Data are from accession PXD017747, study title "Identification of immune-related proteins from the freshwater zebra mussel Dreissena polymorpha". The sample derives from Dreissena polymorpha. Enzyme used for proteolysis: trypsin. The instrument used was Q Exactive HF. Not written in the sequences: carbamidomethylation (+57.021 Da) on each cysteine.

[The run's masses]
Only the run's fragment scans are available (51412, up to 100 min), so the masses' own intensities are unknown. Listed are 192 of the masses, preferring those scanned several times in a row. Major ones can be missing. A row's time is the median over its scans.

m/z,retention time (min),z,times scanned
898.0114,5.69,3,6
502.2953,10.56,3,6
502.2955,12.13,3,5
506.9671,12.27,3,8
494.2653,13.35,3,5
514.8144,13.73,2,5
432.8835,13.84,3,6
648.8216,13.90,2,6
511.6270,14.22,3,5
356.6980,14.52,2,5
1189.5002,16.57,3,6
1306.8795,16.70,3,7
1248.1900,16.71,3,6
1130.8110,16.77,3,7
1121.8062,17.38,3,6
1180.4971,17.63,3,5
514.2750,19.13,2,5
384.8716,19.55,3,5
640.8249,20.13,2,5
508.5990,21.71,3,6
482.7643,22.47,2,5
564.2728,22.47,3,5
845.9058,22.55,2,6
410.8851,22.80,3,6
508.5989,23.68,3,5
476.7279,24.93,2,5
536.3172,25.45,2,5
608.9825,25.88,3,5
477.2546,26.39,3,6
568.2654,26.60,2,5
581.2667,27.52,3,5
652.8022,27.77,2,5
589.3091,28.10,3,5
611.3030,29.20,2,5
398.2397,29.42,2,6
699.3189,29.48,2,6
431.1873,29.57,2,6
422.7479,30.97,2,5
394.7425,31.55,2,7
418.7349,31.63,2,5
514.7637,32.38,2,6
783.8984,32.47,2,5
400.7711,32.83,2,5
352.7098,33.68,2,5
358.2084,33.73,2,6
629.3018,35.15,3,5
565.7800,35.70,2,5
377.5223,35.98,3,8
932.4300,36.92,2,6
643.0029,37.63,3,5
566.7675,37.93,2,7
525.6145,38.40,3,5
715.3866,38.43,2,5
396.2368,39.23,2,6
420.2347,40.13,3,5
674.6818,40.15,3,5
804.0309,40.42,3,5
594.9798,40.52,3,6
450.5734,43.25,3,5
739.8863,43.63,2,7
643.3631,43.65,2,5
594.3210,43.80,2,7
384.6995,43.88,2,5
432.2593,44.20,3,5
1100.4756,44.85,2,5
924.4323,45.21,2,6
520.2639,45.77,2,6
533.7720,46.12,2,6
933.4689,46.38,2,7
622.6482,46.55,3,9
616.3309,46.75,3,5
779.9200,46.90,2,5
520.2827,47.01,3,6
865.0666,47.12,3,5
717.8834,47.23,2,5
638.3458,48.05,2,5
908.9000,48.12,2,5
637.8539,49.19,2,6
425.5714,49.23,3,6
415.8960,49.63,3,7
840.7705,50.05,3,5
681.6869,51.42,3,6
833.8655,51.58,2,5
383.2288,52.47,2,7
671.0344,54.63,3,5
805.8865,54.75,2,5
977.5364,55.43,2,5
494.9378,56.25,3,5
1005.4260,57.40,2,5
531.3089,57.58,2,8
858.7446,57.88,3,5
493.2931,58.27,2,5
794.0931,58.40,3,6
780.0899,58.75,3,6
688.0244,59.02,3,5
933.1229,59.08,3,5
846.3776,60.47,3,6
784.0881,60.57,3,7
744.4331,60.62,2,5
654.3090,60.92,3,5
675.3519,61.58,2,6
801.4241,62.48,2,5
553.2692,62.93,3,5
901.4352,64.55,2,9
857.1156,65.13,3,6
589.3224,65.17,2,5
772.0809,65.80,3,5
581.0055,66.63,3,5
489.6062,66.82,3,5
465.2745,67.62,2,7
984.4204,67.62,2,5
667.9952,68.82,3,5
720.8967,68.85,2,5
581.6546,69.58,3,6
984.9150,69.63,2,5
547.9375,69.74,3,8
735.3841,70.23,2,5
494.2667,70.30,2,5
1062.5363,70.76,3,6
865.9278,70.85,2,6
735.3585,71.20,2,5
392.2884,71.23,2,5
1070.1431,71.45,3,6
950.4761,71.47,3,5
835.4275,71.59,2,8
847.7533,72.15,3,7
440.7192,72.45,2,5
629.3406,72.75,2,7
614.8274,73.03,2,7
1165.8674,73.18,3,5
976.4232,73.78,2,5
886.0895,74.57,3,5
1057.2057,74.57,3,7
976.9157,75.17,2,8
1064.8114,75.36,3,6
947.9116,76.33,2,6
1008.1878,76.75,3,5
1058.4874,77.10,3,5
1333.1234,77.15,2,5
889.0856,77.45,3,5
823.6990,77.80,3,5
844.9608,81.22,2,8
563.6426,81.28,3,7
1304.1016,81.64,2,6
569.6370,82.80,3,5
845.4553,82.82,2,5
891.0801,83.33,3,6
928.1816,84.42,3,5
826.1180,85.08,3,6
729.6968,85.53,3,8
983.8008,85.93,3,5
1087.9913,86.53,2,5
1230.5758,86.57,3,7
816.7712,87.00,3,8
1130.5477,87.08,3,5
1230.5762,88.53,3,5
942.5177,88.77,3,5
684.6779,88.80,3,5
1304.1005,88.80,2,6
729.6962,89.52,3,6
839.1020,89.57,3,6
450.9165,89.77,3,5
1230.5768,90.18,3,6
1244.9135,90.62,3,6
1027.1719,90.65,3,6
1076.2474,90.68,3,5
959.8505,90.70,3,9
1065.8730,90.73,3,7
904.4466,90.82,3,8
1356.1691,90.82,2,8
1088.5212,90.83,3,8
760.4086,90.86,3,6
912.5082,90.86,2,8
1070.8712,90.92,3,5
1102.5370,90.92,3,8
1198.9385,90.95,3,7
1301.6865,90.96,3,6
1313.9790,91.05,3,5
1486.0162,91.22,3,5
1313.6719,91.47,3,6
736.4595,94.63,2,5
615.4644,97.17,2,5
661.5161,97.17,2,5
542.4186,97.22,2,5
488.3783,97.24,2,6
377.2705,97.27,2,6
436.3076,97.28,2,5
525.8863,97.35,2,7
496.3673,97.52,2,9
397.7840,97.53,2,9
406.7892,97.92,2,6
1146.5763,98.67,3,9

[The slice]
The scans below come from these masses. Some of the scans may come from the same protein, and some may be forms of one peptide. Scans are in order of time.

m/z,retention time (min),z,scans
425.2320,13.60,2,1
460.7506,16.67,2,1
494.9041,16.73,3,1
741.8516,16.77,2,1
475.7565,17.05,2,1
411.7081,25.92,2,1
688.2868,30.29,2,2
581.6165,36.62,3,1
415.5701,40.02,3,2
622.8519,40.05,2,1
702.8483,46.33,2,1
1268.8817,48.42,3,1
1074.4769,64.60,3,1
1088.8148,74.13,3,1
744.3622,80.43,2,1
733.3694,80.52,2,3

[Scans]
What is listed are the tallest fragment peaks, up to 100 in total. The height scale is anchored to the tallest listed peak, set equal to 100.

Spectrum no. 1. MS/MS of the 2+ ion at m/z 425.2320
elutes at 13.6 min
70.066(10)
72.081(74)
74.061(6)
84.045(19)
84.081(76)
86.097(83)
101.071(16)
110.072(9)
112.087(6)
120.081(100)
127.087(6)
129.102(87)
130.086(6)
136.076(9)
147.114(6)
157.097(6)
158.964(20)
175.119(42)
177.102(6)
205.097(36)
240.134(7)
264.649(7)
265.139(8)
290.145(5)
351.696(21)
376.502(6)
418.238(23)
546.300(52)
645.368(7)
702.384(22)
Top hit: FGVQKDR [firm, 99%]
From: SH3 domain-containing protein (DPMN_053026, A0A9D4CMY5)
Peak annotations: 72.081 immonium V, 84.045 immonium Q-NH3, 84.081 immonium K-NH3, 101.071 immonium Q, 112.087 immonium R-NH3, 120.081 immonium F, 129.102 internal GV-CO, 157.097 internal GV, 175.119 y1, 177.102 a2, 205.097 b2, 264.649 y4-H2O^2, 265.139 y4-NH3^2, 290.145 y2, 351.696 y6^2, 418.238 y3, 546.300 y4, 645.368 y5, 702.384 y6

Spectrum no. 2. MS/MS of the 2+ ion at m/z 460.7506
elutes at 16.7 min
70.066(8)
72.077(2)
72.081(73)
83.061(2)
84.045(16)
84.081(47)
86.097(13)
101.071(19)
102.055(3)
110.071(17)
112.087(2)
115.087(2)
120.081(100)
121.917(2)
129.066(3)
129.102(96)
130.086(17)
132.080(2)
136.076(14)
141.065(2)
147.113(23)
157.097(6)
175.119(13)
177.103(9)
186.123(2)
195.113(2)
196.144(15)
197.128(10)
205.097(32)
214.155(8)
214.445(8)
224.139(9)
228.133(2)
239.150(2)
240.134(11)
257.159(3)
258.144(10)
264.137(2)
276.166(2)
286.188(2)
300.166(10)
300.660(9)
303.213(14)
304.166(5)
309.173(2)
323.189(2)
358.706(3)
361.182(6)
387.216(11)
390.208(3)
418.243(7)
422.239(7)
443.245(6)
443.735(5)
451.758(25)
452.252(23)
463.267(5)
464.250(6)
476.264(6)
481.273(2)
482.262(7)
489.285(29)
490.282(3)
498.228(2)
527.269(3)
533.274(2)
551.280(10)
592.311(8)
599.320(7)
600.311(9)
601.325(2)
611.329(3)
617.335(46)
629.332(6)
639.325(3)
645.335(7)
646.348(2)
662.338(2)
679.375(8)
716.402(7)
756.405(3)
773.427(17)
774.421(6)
Top hit: FGVQADRK [firm, 99%]
From: SH3 domain-containing protein (DPMN_053026, A0A9D4CMY5)
Peak annotations: 72.081 immonium V, 84.045 immonium Q-NH3, 84.081 immonium K-NH3, 101.071 immonium Q, 112.087 immonium R-NH3, 120.081 immonium F, 129.102 y1-H2O, 130.086 y1-NH3, 147.113 y1, 157.097 internal GV, 177.103 a2, 205.097 b2, 228.133 internal VQ, 276.166 a3, 286.188 y2-NH3, 300.166 y5-H2O^2, 300.660 y5-NH3^2, 303.213 y2, 304.166 b3, 309.173 y5^2, 358.706 y6^2, 387.216 y7^2, 418.243 y3, 599.320 y5-H2O, 600.311 y5-NH3, 617.335 y5, 716.402 y6, 756.405 y7-NH3, 773.427 y7

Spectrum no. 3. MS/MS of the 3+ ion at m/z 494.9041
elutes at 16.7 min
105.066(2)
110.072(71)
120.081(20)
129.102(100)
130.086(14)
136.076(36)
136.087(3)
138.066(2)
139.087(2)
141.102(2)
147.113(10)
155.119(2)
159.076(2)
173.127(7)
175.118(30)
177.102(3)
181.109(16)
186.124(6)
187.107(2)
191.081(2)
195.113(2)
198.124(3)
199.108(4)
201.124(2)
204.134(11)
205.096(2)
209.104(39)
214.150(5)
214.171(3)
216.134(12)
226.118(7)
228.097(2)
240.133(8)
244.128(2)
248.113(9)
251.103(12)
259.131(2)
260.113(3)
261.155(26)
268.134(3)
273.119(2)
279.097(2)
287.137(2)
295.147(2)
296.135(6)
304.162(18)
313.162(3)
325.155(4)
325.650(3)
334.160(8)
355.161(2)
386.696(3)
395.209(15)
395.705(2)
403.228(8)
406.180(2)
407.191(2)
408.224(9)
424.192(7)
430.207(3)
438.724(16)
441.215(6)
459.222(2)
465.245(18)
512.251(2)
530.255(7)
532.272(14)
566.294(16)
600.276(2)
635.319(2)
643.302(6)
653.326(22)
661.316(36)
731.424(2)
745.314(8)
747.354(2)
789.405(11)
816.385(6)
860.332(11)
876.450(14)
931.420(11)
Top hit: HASQKDYSTGFGGK [firm, 99%]
From: SH3 domain-containing protein (DPMN_053026, A0A9D4CMY5)
Peak annotations: 110.072 immonium H, 120.081 immonium F, 129.102 y1-H2O, 130.086 y1-NH3, 136.076 immonium Y, 147.113 y1, 159.076 internal AS, 177.102 internal GF-CO, 181.109 a2, 186.124 y2-H2O, 187.107 y2-NH3, 204.134 y2, 205.096 internal GF, 209.104 b2, 244.128 y3-NH3, 251.103 internal YS, 261.155 y3, 268.134 b5-NH3^2, 279.097 internal DY, 287.137 internal ASQ, 296.135 b3, 325.155 b6-H2O^2, 325.650 b6-NH3^2, 334.160 b6^2, 406.180 b4-H2O, 407.191 internal KDY, 408.224 y4, 424.192 b4, 459.222 internal SQKD, 465.245 y5, 530.255 y10^2, 566.294 y6, 635.319 y7-H2O, 653.326 y7, 816.385 y8, 931.420 y9

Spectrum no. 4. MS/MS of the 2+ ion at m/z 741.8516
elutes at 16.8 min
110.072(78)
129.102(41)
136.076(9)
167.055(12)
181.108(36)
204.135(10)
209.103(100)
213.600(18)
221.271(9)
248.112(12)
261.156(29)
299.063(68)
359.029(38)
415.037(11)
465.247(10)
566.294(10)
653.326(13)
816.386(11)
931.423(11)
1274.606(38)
Same neutral mass as scan 3, in a different charge state and at about the same time. Shared peaks include scan 3's b2, y2, y3, y5, y6, y7, y8 and y9.
Top hit: HASQKDYSTGFGGK [firm, 99%]
From: SH3 domain-containing protein (DPMN_053026, A0A9D4CMY5)
Peak annotations: 110.072 immonium H, 129.102 y1-H2O, 136.076 immonium Y, 181.108 a2, 204.135 y2, 209.103 b2, 261.156 y3, 465.247 y5, 566.294 y6, 653.326 y7, 816.386 y8, 931.423 y9, 1274.606 y12

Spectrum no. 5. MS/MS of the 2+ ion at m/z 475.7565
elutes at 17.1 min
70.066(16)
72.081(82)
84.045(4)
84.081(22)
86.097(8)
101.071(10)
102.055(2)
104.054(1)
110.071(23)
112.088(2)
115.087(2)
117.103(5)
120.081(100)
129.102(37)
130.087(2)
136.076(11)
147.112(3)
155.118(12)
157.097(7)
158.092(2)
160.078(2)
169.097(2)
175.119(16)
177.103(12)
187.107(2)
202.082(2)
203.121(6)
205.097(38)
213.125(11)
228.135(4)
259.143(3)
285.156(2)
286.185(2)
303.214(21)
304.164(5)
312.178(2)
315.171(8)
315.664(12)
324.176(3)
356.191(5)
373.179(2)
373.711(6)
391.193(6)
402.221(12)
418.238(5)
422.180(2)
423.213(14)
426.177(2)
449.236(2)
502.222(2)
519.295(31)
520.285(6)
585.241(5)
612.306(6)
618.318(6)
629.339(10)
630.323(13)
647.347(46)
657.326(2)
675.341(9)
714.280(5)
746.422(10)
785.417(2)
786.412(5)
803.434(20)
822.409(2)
Top hit: FGVQTDRK [firm, 99%]
From: SH3 domain-containing protein (DPMN_053026, A0A9D4CMY5)
Peak annotations: 72.081 immonium V, 84.045 immonium Q-NH3, 84.081 immonium K-NH3, 101.071 immonium Q, 112.088 immonium R-NH3, 120.081 immonium F, 129.102 y1-H2O, 130.087 y1-NH3, 147.112 y1, 157.097 internal GV, 177.103 a2, 205.097 b2, 228.135 internal VQ, 285.156 internal GVQ, 286.185 y2-NH3, 303.214 y2, 304.164 b3, 315.171 y5-H2O^2, 315.664 y5-NH3^2, 324.176 y5^2, 373.179 internal TDR, 373.711 y6^2, 402.221 y7^2, 418.238 y3, 519.295 y4, 629.339 y5-H2O, 630.323 y5-NH3, 647.347 y5, 746.422 y6, 785.417 y7-H2O, 786.412 y7-NH3, 803.434 y7

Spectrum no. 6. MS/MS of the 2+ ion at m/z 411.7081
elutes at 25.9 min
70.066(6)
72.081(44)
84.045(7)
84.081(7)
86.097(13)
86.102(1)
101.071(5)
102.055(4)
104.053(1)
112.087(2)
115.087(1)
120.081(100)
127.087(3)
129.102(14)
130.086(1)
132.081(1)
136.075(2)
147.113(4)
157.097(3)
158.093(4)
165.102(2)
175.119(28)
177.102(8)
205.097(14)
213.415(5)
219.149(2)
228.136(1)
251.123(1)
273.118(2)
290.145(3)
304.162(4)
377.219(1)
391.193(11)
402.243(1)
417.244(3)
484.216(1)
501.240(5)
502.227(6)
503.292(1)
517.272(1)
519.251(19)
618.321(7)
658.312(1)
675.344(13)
Against scan 5, the neutral mass is about 128.10 Da lighter. The peaks in common include scan 5's b2 and b3. Shifted by that mass: scan 5's y2 to 175.119 (y1 here), y3 to 290.145 (y2 here), y4 to 391.193 (y3 here), y5 to 519.251 (y4 here), y6 to 618.321 (y5 here).
Top hit: FGVQTDR [firm, 99%]
From: SH3 domain-containing protein (DPMN_053026, A0A9D4CMY5)
Peak annotations: 72.081 immonium V, 84.045 immonium Q-NH3, 101.071 immonium Q, 112.087 immonium R-NH3, 120.081 immonium F, 129.102 internal GV-CO, 157.097 internal GV, 158.093 y1-NH3, 175.119 y1, 177.102 a2, 205.097 b2, 228.136 internal VQ, 251.123 y4-H2O^2, 273.118 y2-NH3, 290.145 y2, 304.162 b3, 391.193 y3, 501.240 y4-H2O, 502.227 y4-NH3, 519.251 y4, 618.321 y5, 658.312 y6-NH3, 675.344 y6

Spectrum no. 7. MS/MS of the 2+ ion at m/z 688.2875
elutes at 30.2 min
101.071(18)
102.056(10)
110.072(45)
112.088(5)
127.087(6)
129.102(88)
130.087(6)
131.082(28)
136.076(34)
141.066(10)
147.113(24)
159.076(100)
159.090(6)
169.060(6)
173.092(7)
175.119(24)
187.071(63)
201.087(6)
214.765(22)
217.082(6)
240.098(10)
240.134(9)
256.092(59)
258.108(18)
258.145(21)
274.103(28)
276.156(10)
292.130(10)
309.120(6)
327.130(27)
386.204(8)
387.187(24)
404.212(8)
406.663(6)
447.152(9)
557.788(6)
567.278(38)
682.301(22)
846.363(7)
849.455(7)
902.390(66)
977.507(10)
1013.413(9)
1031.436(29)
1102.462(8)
Top hit: DASAEGYDYQEK [firm, 99%]
From: SH3 domain-containing protein (DPMN_053026, A0A9D4CMY5)
Peak annotations: 101.071 immonium Q, 102.056 immonium E, 129.102 y1-H2O, 130.087 y1-NH3, 136.076 immonium Y, 147.113 y1, 159.076 a2, 169.060 b2-H2O, 173.092 internal AE-CO, 187.071 b2, 201.087 internal AE, 240.098 internal QE-H2O, 256.092 b3-H2O, 258.108 internal QE, 258.145 y2-H2O, 274.103 b3, 276.156 y2, 292.130 internal YQ, 327.130 b4-H2O, 386.204 y3-H2O, 387.187 y3-NH3, 404.212 y3, 567.278 y4, 682.301 y5, 902.390 y7, 1013.413 y8-H2O, 1031.436 y8, 1102.462 y9

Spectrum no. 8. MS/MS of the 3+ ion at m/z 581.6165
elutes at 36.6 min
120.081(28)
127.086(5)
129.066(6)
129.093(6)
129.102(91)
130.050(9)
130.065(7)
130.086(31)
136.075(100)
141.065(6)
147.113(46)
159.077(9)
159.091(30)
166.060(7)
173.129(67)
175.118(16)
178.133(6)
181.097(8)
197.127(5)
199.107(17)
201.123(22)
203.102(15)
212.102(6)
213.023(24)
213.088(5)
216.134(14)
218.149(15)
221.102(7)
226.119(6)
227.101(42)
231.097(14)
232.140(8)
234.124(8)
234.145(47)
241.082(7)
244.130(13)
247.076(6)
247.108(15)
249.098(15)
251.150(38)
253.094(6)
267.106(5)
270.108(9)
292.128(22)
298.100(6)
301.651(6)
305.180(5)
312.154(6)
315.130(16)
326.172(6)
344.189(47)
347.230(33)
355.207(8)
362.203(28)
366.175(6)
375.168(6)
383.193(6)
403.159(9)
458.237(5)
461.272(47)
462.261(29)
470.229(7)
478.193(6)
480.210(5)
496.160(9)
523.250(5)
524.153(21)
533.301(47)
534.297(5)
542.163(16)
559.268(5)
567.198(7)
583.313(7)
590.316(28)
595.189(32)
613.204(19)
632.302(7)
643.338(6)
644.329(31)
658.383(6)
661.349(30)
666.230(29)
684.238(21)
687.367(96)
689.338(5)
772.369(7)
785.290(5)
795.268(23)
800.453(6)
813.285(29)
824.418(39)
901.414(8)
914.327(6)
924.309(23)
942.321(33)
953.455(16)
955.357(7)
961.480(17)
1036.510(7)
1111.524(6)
Top hit: MDKSAVGTEYQADLSK [firm, 99%]
From: SH3 domain-containing protein (DPMN_053026, A0A9D4CMY5)
Peak annotations: 129.102 y1-H2O, 130.086 y1-NH3, 136.075 immonium Y, 147.113 y1, 216.134 y2-H2O, 234.145 y2, 247.076 b2, 315.130 internal QAD, 347.230 y3, 375.168 b3, 462.261 y4, 478.193 internal YQAD, 533.301 y5, 632.302 b6, 643.338 y6-H2O, 644.329 y6-NH3, 661.349 y6, 689.338 b7, 772.369 b8-H2O, 824.418 y7, 901.414 b9-H2O, 953.455 y8, 1036.510 y9-H2O, 1111.524 y10

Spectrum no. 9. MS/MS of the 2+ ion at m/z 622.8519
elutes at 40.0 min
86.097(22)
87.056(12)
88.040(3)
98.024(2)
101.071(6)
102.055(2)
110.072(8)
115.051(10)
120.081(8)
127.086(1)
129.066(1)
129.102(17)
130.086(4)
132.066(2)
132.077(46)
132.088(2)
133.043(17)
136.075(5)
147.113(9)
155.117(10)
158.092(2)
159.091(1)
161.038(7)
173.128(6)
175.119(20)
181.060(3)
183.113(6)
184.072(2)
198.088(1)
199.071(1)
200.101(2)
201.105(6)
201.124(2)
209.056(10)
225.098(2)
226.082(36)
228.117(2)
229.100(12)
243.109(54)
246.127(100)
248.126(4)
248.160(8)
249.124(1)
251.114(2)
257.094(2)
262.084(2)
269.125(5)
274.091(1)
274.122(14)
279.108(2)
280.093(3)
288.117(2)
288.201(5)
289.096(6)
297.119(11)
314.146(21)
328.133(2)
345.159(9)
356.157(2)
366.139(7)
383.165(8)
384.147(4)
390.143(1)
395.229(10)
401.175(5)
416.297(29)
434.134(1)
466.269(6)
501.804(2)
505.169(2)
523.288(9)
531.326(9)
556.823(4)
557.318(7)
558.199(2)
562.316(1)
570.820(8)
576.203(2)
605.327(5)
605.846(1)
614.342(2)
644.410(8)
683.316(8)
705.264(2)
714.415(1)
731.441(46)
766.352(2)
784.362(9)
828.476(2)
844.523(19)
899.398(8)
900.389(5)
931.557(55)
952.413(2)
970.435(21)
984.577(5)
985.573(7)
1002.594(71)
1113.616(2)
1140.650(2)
Top hit: NQASISLDKLR [firm, 99%]
From: SH3 domain-containing protein (DPMN_053026, A0A9D4CMY5)
Peak annotations: 86.097 immonium L/I, 87.056 a1, 88.040 immonium D, 101.071 immonium Q, 158.092 y1-NH3, 173.128 internal SI-CO, 175.119 y1, 183.113 internal SI-H2O, 200.101 internal QA, 201.124 internal SI, 225.098 b2-H2O, 226.082 b2-NH3, 243.109 b2, 288.201 y2, 297.119 b3-NH3, 314.146 b3, 383.165 b4-H2O, 401.175 b4, 416.297 y3, 501.804 y9^2, 531.326 y4, 556.823 y10-H2O^2, 557.318 y10-NH3^2, 614.342 p-NH3^2, 644.410 y5, 714.415 y6-NH3, 731.441 y6, 844.523 y7, 931.557 y8, 984.577 y9-H2O, 985.573 y9-NH3, 1002.594 y9, 1113.616 y10-NH3
Likely interfering peptide: CLADTCGAFTK (2+, m/z 622.28): 147.113 y1, 248.160 y2, 274.122 b2, 345.159 b3, 395.229 y3, 466.269 y4, 523.288 y5, 683.316 y6, 784.362 y7, 899.398 y8, 970.435 y9

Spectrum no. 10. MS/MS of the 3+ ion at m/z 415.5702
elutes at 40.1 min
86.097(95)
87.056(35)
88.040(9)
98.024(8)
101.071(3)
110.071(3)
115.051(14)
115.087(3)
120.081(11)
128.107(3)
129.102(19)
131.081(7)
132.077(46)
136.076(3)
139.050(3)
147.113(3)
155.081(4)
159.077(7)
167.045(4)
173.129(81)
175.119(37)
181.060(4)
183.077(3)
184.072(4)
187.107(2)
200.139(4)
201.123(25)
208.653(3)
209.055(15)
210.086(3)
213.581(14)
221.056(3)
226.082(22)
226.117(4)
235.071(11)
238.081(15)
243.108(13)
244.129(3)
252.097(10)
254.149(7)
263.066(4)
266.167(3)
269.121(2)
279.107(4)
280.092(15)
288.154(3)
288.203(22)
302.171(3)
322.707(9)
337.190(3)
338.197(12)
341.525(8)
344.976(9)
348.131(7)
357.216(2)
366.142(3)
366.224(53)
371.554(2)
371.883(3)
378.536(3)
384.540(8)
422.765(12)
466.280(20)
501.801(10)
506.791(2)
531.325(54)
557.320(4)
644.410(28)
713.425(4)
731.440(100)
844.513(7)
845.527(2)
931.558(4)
Same neutral mass as scan 9, in a different charge state and at about the same time. The peaks in common include that scan's y1, y2, y4, y5, y6, y7, y8 and y9^2.
Top hit: NQASISLDKLR [firm, 99%]
From: SH3 domain-containing protein (DPMN_053026, A0A9D4CMY5)
Peak annotations: 86.097 immonium L/I, 87.056 a1, 88.040 immonium D, 101.071 immonium Q, 131.081 internal AS-CO, 159.077 internal AS, 173.129 internal SI-CO, 175.119 y1, 200.139 y3-NH3^2, 201.123 internal SI, 208.653 y3^2, 226.082 b2-NH3, 243.108 b2, 244.129 internal DK, 266.167 y4^2, 288.154 internal SIS, 288.203 y2, 322.707 y5^2, 357.216 y6-H2O^2, 366.224 y6^2, 422.765 y7^2, 466.280 y8^2, 501.801 y9^2, 531.325 y4, 557.320 y10-NH3^2, 644.410 y5, 713.425 y6-H2O, 731.440 y6, 844.513 y7, 931.558 y8

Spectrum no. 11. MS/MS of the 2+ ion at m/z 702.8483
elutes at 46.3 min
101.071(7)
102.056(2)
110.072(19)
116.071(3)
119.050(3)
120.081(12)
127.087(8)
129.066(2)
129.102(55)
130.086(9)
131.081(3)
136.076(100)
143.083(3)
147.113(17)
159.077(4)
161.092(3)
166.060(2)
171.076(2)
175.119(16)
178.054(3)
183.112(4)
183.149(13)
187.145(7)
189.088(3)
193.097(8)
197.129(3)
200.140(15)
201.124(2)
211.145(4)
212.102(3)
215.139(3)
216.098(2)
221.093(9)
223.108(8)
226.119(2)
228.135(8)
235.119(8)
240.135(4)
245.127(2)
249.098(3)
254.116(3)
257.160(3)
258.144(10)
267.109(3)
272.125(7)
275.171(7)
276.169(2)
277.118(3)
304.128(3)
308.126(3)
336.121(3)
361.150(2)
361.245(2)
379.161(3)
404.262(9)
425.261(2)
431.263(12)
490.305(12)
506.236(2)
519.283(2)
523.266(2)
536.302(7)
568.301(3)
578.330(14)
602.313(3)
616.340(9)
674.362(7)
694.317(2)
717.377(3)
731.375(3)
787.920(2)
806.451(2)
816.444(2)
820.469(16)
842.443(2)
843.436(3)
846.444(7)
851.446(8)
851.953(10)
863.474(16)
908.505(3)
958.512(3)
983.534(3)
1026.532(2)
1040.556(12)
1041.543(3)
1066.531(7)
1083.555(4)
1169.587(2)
Top hit: ASYGYGGK(+43.01)FGVQK [good, 90%]
From: SH3 domain-containing protein (DPMN_053026, A0A9D4CMY5)
Peak annotations: 101.071 immonium Q, 120.081 immonium F, 129.102 y1-H2O, 130.086 y1-NH3, 131.081 a2, 136.076 immonium Y, 147.113 y1, 159.077 b2, 257.160 y2-H2O, 258.144 y2-NH3, 275.171 y2, 304.128 b3-H2O, 308.126 internal SYG, 361.150 b4-H2O, 379.161 b4, 431.263 y4, 578.330 y5, 806.451 y7, 846.444 y8-NH3, 863.474 y8, 1026.532 y9, 1066.531 y10-NH3, 1083.555 y10

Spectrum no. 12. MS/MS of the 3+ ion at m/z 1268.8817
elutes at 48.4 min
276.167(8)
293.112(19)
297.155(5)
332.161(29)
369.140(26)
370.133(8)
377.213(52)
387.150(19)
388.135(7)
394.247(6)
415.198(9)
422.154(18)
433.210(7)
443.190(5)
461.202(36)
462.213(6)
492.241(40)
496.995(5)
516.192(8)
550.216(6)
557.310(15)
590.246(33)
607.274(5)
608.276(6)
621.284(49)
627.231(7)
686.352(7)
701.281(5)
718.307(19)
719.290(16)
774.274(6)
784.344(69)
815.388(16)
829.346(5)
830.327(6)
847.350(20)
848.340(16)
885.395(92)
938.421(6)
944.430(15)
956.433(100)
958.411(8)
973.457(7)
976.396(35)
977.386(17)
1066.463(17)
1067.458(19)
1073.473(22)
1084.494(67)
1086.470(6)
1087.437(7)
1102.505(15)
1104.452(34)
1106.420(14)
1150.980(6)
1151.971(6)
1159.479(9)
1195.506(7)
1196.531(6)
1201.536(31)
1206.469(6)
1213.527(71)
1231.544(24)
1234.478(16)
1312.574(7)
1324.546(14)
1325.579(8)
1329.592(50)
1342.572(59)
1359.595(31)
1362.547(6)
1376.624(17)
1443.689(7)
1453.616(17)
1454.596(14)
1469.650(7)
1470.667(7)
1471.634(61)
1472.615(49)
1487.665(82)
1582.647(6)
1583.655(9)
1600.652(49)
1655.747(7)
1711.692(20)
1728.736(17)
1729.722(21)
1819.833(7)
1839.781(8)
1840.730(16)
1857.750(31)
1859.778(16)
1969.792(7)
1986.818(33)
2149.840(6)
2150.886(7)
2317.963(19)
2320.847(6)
Top hit: SAPKPAYEEEEQQPAYEEQEEEEQATYEDTTR [firm, 99%]
From: SH3 domain-containing protein (DPMN_053026, A0A9D4CMY5)
Peak annotations: 276.167 y2, 293.112 internal YE, 297.155 internal QPA, 332.161 internal PAY, 369.140 internal EEQ-H2O, 377.213 y3, 387.150 internal EEQ, 388.135 internal EEE, 394.247 internal APKP, 422.154 internal YEE, 461.202 internal PAYE, 492.241 y4, 516.192 internal EEEQ, 550.216 internal YEEQ, 557.310 internal PKPAY, 590.246 internal PAYEE, 607.274 y10^2, 621.284 y5, 686.352 internal PKPAYE, 718.307 internal PAYEEQ, 719.290 internal PAYEEE, 784.344 y6, 885.395 y7, 938.421 y8-H2O, 956.433 y8, 973.457 b9, 1066.463 y9-H2O, 1067.458 y9-NH3, 1084.494 y9, 1102.505 b10, 1150.980 y19-NH3^2, 1159.479 y19^2, 1195.506 y10-H2O, 1213.527 y10, 1231.544 b11, 1324.546 y11-H2O, 1342.572 y11, 1359.595 b12, 1453.616 y12-H2O, 1454.596 y12-NH3, 1469.650 b13-H2O, 1470.667 b13-NH3, 1471.634 y12, 1472.615 y24-NH3^2, 1487.665 b13, 1582.647 y13-H2O, 1583.655 y13-NH3, 1600.652 y13, 1655.747 b15, 1711.692 y14-NH3, 1728.736 y14, 1839.781 y15-H2O, 1840.730 y15-NH3, 1857.750 y15, 1969.792 y16-NH3, 1986.818 y16, 2149.840 y17, 2317.963 y19

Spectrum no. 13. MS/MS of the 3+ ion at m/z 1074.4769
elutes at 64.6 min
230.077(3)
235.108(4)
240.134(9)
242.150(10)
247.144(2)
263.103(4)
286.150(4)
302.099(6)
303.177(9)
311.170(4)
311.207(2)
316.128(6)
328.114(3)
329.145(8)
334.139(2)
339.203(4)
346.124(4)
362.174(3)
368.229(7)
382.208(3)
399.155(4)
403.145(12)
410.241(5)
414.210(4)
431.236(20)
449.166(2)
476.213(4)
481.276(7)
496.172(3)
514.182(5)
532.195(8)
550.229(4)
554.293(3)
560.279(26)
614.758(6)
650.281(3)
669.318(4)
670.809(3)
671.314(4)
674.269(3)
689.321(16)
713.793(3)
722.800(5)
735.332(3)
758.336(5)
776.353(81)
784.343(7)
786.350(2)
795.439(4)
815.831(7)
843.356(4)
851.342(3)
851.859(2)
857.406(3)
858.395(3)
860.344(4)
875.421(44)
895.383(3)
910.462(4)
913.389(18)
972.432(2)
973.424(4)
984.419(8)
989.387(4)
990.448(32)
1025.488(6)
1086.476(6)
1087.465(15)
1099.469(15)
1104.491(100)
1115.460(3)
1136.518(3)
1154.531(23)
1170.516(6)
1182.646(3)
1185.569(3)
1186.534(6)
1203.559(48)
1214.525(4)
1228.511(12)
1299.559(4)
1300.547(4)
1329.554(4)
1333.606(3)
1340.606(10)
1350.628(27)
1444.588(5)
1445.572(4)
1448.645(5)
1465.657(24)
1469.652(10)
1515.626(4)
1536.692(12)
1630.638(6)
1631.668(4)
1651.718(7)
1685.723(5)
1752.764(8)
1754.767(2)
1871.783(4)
Top hit: VAAPAAKGEDDEWETDADFVNDVSEEQQR [firm, 99%]
From: SH3 domain-containing protein (DPMN_053026, A0A9D4CMY5)
Peak annotations: 230.077 internal ND, 235.108 internal DF-CO, 240.134 internal AAP, 242.150 b3, 247.144 internal FV, 263.103 internal DF, 286.150 y2-NH3, 302.099 internal GED, 303.177 y2, 311.170 internal AAPA, 311.207 a4, 316.128 internal EW, 328.114 internal ETD-H2O, 329.145 internal VND, 334.139 internal ADF, 339.203 b4, 346.124 internal ETD, 362.174 internal DFV, 368.229 internal PAAK, 403.145 internal TDAD, 410.241 b5, 414.210 y3-NH3, 431.236 y3, 449.166 internal DADF, 476.213 internal DFVN, 481.276 b6, 554.293 internal PAAKGE, 560.279 y4, 670.809 b13^2, 671.314 y5-H2O, 689.321 y5, 735.332 b14^2, 758.336 y6-H2O, 776.353 y6, 795.439 b9, 857.406 y7-H2O, 858.395 y7-NH3, 875.421 y7, 910.462 b10, 972.432 y8-H2O, 973.424 y8-NH3, 990.448 y8, 1025.488 b11, 1086.476 y9-H2O, 1087.465 y9-NH3, 1104.491 y9, 1136.518 b12-H2O, 1154.531 b12, 1186.534 y10-NH3, 1203.559 y10, 1214.525 b23-H2O^2, 1333.606 y11-NH3, 1340.606 b13, 1350.628 y11, 1465.657 y12, 1469.652 b14, 1536.692 y13, 1651.718 y14, 1685.723 b16, 1752.764 y15, 1871.783 b18

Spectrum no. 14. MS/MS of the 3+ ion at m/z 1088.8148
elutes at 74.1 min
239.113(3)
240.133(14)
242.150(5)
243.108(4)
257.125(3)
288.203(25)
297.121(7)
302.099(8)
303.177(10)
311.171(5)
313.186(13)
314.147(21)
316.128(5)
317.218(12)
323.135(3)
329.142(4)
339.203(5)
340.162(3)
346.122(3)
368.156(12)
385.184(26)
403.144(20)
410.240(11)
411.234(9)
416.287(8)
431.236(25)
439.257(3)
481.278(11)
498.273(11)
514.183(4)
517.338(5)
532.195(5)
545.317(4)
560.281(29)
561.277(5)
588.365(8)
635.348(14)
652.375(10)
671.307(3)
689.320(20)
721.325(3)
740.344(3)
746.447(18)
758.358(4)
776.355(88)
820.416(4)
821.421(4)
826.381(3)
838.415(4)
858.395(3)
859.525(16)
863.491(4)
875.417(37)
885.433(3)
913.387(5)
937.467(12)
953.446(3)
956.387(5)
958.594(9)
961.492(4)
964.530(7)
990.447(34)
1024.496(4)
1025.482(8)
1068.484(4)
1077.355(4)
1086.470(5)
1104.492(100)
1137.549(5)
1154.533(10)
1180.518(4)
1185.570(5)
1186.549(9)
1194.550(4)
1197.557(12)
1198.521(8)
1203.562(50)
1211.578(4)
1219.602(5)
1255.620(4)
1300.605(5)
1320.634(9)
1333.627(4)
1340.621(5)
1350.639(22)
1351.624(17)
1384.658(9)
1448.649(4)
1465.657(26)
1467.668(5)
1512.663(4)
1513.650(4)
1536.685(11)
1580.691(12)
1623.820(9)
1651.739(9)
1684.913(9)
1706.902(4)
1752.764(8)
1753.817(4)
Compared with scan 13, the neutral mass is about 43.01 Da heavier. Recurring here: that scan's y8, y9, y10, y11, y12, y13, y14 and y15. Moved by the same mass: scan 13's b11 to 1068.484, b14 to 1512.663.
Top hit: VAAPAAK(+43.01)GEDDEWETDADFVNDVSEEQQR [good, 90%]
From: SH3 domain-containing protein (DPMN_053026, A0A9D4CMY5)
Peak annotations: 240.133 internal AAP, 242.150 b3, 257.125 internal QQ, 302.099 internal GED, 303.177 y2, 311.171 internal AAPA, 316.128 internal EW, 339.203 b4, 346.122 internal ETD, 403.144 internal TDAD, 410.240 b5, 411.234 internal PAAK(+43.01), 431.236 y3, 481.278 b6, 560.281 y4, 635.348 b7-NH3, 652.375 b7, 671.307 y5-H2O, 689.320 y5, 776.355 y6, 821.421 b9-NH3, 858.395 y7-NH3, 875.417 y7, 990.447 y8, 1068.484 b11, 1086.470 y9-H2O, 1104.492 y9, 1180.518 b12-NH3, 1186.549 y10-NH3, 1203.562 y10, 1350.639 y11, 1448.649 y12-NH3, 1465.657 y12, 1512.663 b14, 1536.685 y13, 1651.739 y14, 1752.764 y15

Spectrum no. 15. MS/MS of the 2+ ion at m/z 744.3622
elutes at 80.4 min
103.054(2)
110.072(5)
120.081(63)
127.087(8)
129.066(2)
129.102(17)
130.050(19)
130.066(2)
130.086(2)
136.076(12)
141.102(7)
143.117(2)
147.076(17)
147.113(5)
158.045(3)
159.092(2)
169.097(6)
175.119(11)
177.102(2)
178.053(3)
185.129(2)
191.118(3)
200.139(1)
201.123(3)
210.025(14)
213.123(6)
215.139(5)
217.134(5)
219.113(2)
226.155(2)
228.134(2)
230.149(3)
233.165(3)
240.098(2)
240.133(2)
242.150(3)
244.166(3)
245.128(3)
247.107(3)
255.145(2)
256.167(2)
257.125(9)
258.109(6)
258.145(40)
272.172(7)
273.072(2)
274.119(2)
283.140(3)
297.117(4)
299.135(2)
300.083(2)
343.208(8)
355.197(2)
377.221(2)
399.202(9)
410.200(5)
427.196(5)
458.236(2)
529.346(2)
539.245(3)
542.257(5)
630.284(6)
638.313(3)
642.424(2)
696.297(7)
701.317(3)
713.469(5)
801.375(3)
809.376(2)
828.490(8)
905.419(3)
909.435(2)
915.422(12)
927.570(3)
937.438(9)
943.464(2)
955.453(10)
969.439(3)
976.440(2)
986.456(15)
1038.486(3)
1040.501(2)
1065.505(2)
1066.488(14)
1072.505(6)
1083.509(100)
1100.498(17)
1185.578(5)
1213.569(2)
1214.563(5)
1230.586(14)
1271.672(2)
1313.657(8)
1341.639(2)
Top hit: SGLFPANYVELQQ and a sodium ion in place of a proton (+21.982 Da), position not fixed by the fragments [good, 90%]
From: SH3 domain-containing protein (DPMN_053026, A0A9D4CMY5)
Peak annotations: 120.081 immonium F, 129.066 y1-H2O, 130.050 y1-NH3, 136.076 immonium Y, 141.102 internal PA-CO, 147.076 y1, 169.097 internal PA, 217.134 internal FP-CO, 230.149 a3, 240.133 b3-H2O, 242.150 internal LQ, 245.128 internal FP, 257.125 y2-H2O, 258.109 y2-NH3, 258.145 b3, 283.140 internal PAN, 539.245 y4, 638.313 y5, 696.297 internal PANYVE(+21.98), 801.375 y6, 915.422 y7, 969.439 y8-NH3, 986.456 y8, 1065.505 y9-H2O, 1066.488 y9-NH3, 1072.505 a10, 1083.509 y9, 1100.498 b10, 1230.586 y10, 1313.657 a12, 1341.639 b12

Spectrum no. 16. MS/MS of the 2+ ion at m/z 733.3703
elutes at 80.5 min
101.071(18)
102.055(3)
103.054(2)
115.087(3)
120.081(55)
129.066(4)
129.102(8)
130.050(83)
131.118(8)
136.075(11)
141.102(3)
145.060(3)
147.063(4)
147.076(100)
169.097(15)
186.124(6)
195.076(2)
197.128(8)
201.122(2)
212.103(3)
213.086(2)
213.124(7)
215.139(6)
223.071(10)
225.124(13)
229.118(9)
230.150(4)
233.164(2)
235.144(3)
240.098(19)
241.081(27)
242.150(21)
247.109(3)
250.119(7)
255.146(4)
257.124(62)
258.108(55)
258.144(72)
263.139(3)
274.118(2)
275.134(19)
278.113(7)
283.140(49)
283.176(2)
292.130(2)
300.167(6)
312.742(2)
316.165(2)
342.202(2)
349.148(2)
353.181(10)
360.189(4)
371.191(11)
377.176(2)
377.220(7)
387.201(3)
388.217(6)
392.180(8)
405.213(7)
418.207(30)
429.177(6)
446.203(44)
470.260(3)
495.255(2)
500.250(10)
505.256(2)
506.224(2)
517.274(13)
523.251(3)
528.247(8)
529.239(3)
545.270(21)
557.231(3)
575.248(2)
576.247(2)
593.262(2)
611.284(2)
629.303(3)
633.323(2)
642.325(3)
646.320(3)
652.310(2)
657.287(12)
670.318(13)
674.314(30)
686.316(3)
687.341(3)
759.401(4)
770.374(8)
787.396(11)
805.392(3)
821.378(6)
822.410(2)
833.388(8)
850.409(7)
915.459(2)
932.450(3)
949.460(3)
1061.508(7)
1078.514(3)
Against scan 15, this peptide measures about 21.98 Da lighter. Shared peaks include scan 15's b3 and y1. Moved by the same mass: scan 15's b10 to 1078.514, y9 to 1061.508.
Top hit: SGLFPANYVELQQ [firm, 99%]
From: SH3 domain-containing protein (DPMN_053026, A0A9D4CMY5)
Peak annotations: 101.071 immonium Q, 102.055 immonium E, 120.081 immonium F, 129.066 y1-H2O, 130.050 y1-NH3, 136.075 immonium Y, 141.102 internal PA-CO, 145.060 b2, 147.076 y1, 169.097 internal PA, 201.122 internal VE-CO, 229.118 internal VE, 230.150 a3, 235.144 internal YV-CO, 242.150 internal LQ, 250.119 internal NY-CO, 257.124 y2-H2O, 258.108 y2-NH3, 258.144 b3, 263.139 internal YV, 275.134 y2, 278.113 internal NY, 283.140 internal PAN, 316.165 internal FPA, 342.202 internal VEL, 349.148 internal ANY, 371.191 y3-NH3, 377.220 a4, 387.201 b4-H2O, 388.217 y3, 392.180 internal YVE, 405.213 b4, 446.203 internal PANY, 470.260 internal VELQ, 506.224 internal NYVE, 545.270 internal PANYV, 670.318 b7-NH3, 674.314 internal PANYVE, 687.341 b7, 822.410 a8, 833.388 b8-NH3, 850.409 b8, 932.450 b9-NH3, 949.460 b9, 1061.508 y9, 1078.514 b10

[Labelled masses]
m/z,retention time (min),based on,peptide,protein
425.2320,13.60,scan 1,FGVQKDR,SH3 domain-containing protein (A0A9D4CMY5)
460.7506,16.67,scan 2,FGVQADRK,SH3 domain-containing protein (A0A9D4CMY5)
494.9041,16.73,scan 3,HASQKDYSTGFGGK,SH3 domain-containing protein (A0A9D4CMY5)
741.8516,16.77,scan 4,HASQKDYSTGFGGK,SH3 domain-containing protein (A0A9D4CMY5)
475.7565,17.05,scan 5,FGVQTDRK,SH3 domain-containing protein (A0A9D4CMY5)
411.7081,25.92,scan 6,FGVQTDR,SH3 domain-containing protein (A0A9D4CMY5)
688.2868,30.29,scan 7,DASAEGYDYQEK,SH3 domain-containing protein (A0A9D4CMY5)
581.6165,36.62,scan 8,MDKSAVGTEYQADLSK,SH3 domain-containing protein (A0A9D4CMY5)
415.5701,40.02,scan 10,NQASISLDKLR,SH3 domain-containing protein (A0A9D4CMY5)
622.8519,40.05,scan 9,NQASISLDKLR,SH3 domain-containing protein (A0A9D4CMY5)
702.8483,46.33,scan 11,ASYGYGGK(+43.01)FGVQK,SH3 domain-containing protein (A0A9D4CMY5)
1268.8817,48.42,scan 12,SAPKPAYEEEEQQPAYEEQEEEEQATYEDTTR,SH3 domain-containing protein (A0A9D4CMY5)
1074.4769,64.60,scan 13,VAAPAAKGEDDEWETDADFVNDVSEEQQR,SH3 domain-containing protein (A0A9D4CMY5)
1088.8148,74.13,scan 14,VAAPAAK(+43.01)GEDDEWETDADFVNDVSEEQQR,SH3 domain-containing protein (A0A9D4CMY5)
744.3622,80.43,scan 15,SGLFPANYVELQQ with a sodium ion in place of a proton (+21.982 Da); the site is not settled,SH3 domain-containing protein (A0A9D4CMY5)
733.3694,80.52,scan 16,SGLFPANYVELQQ,SH3 domain-containing protein (A0A9D4CMY5)

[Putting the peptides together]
- Scans 1, 2, 3, 4, 5, 6, 7, 8, 9, 10, 11, 12, 13, 14, 15 and 16: 12 peptides of SH3 domain-containing protein (DPMN_053026, A0A9D4CMY5). These scans cover residues 10-38, 50-60, 81-111, 126-133, 149-162, 245-256, 274-281, 422-453 and 551-563 of its 563 residues.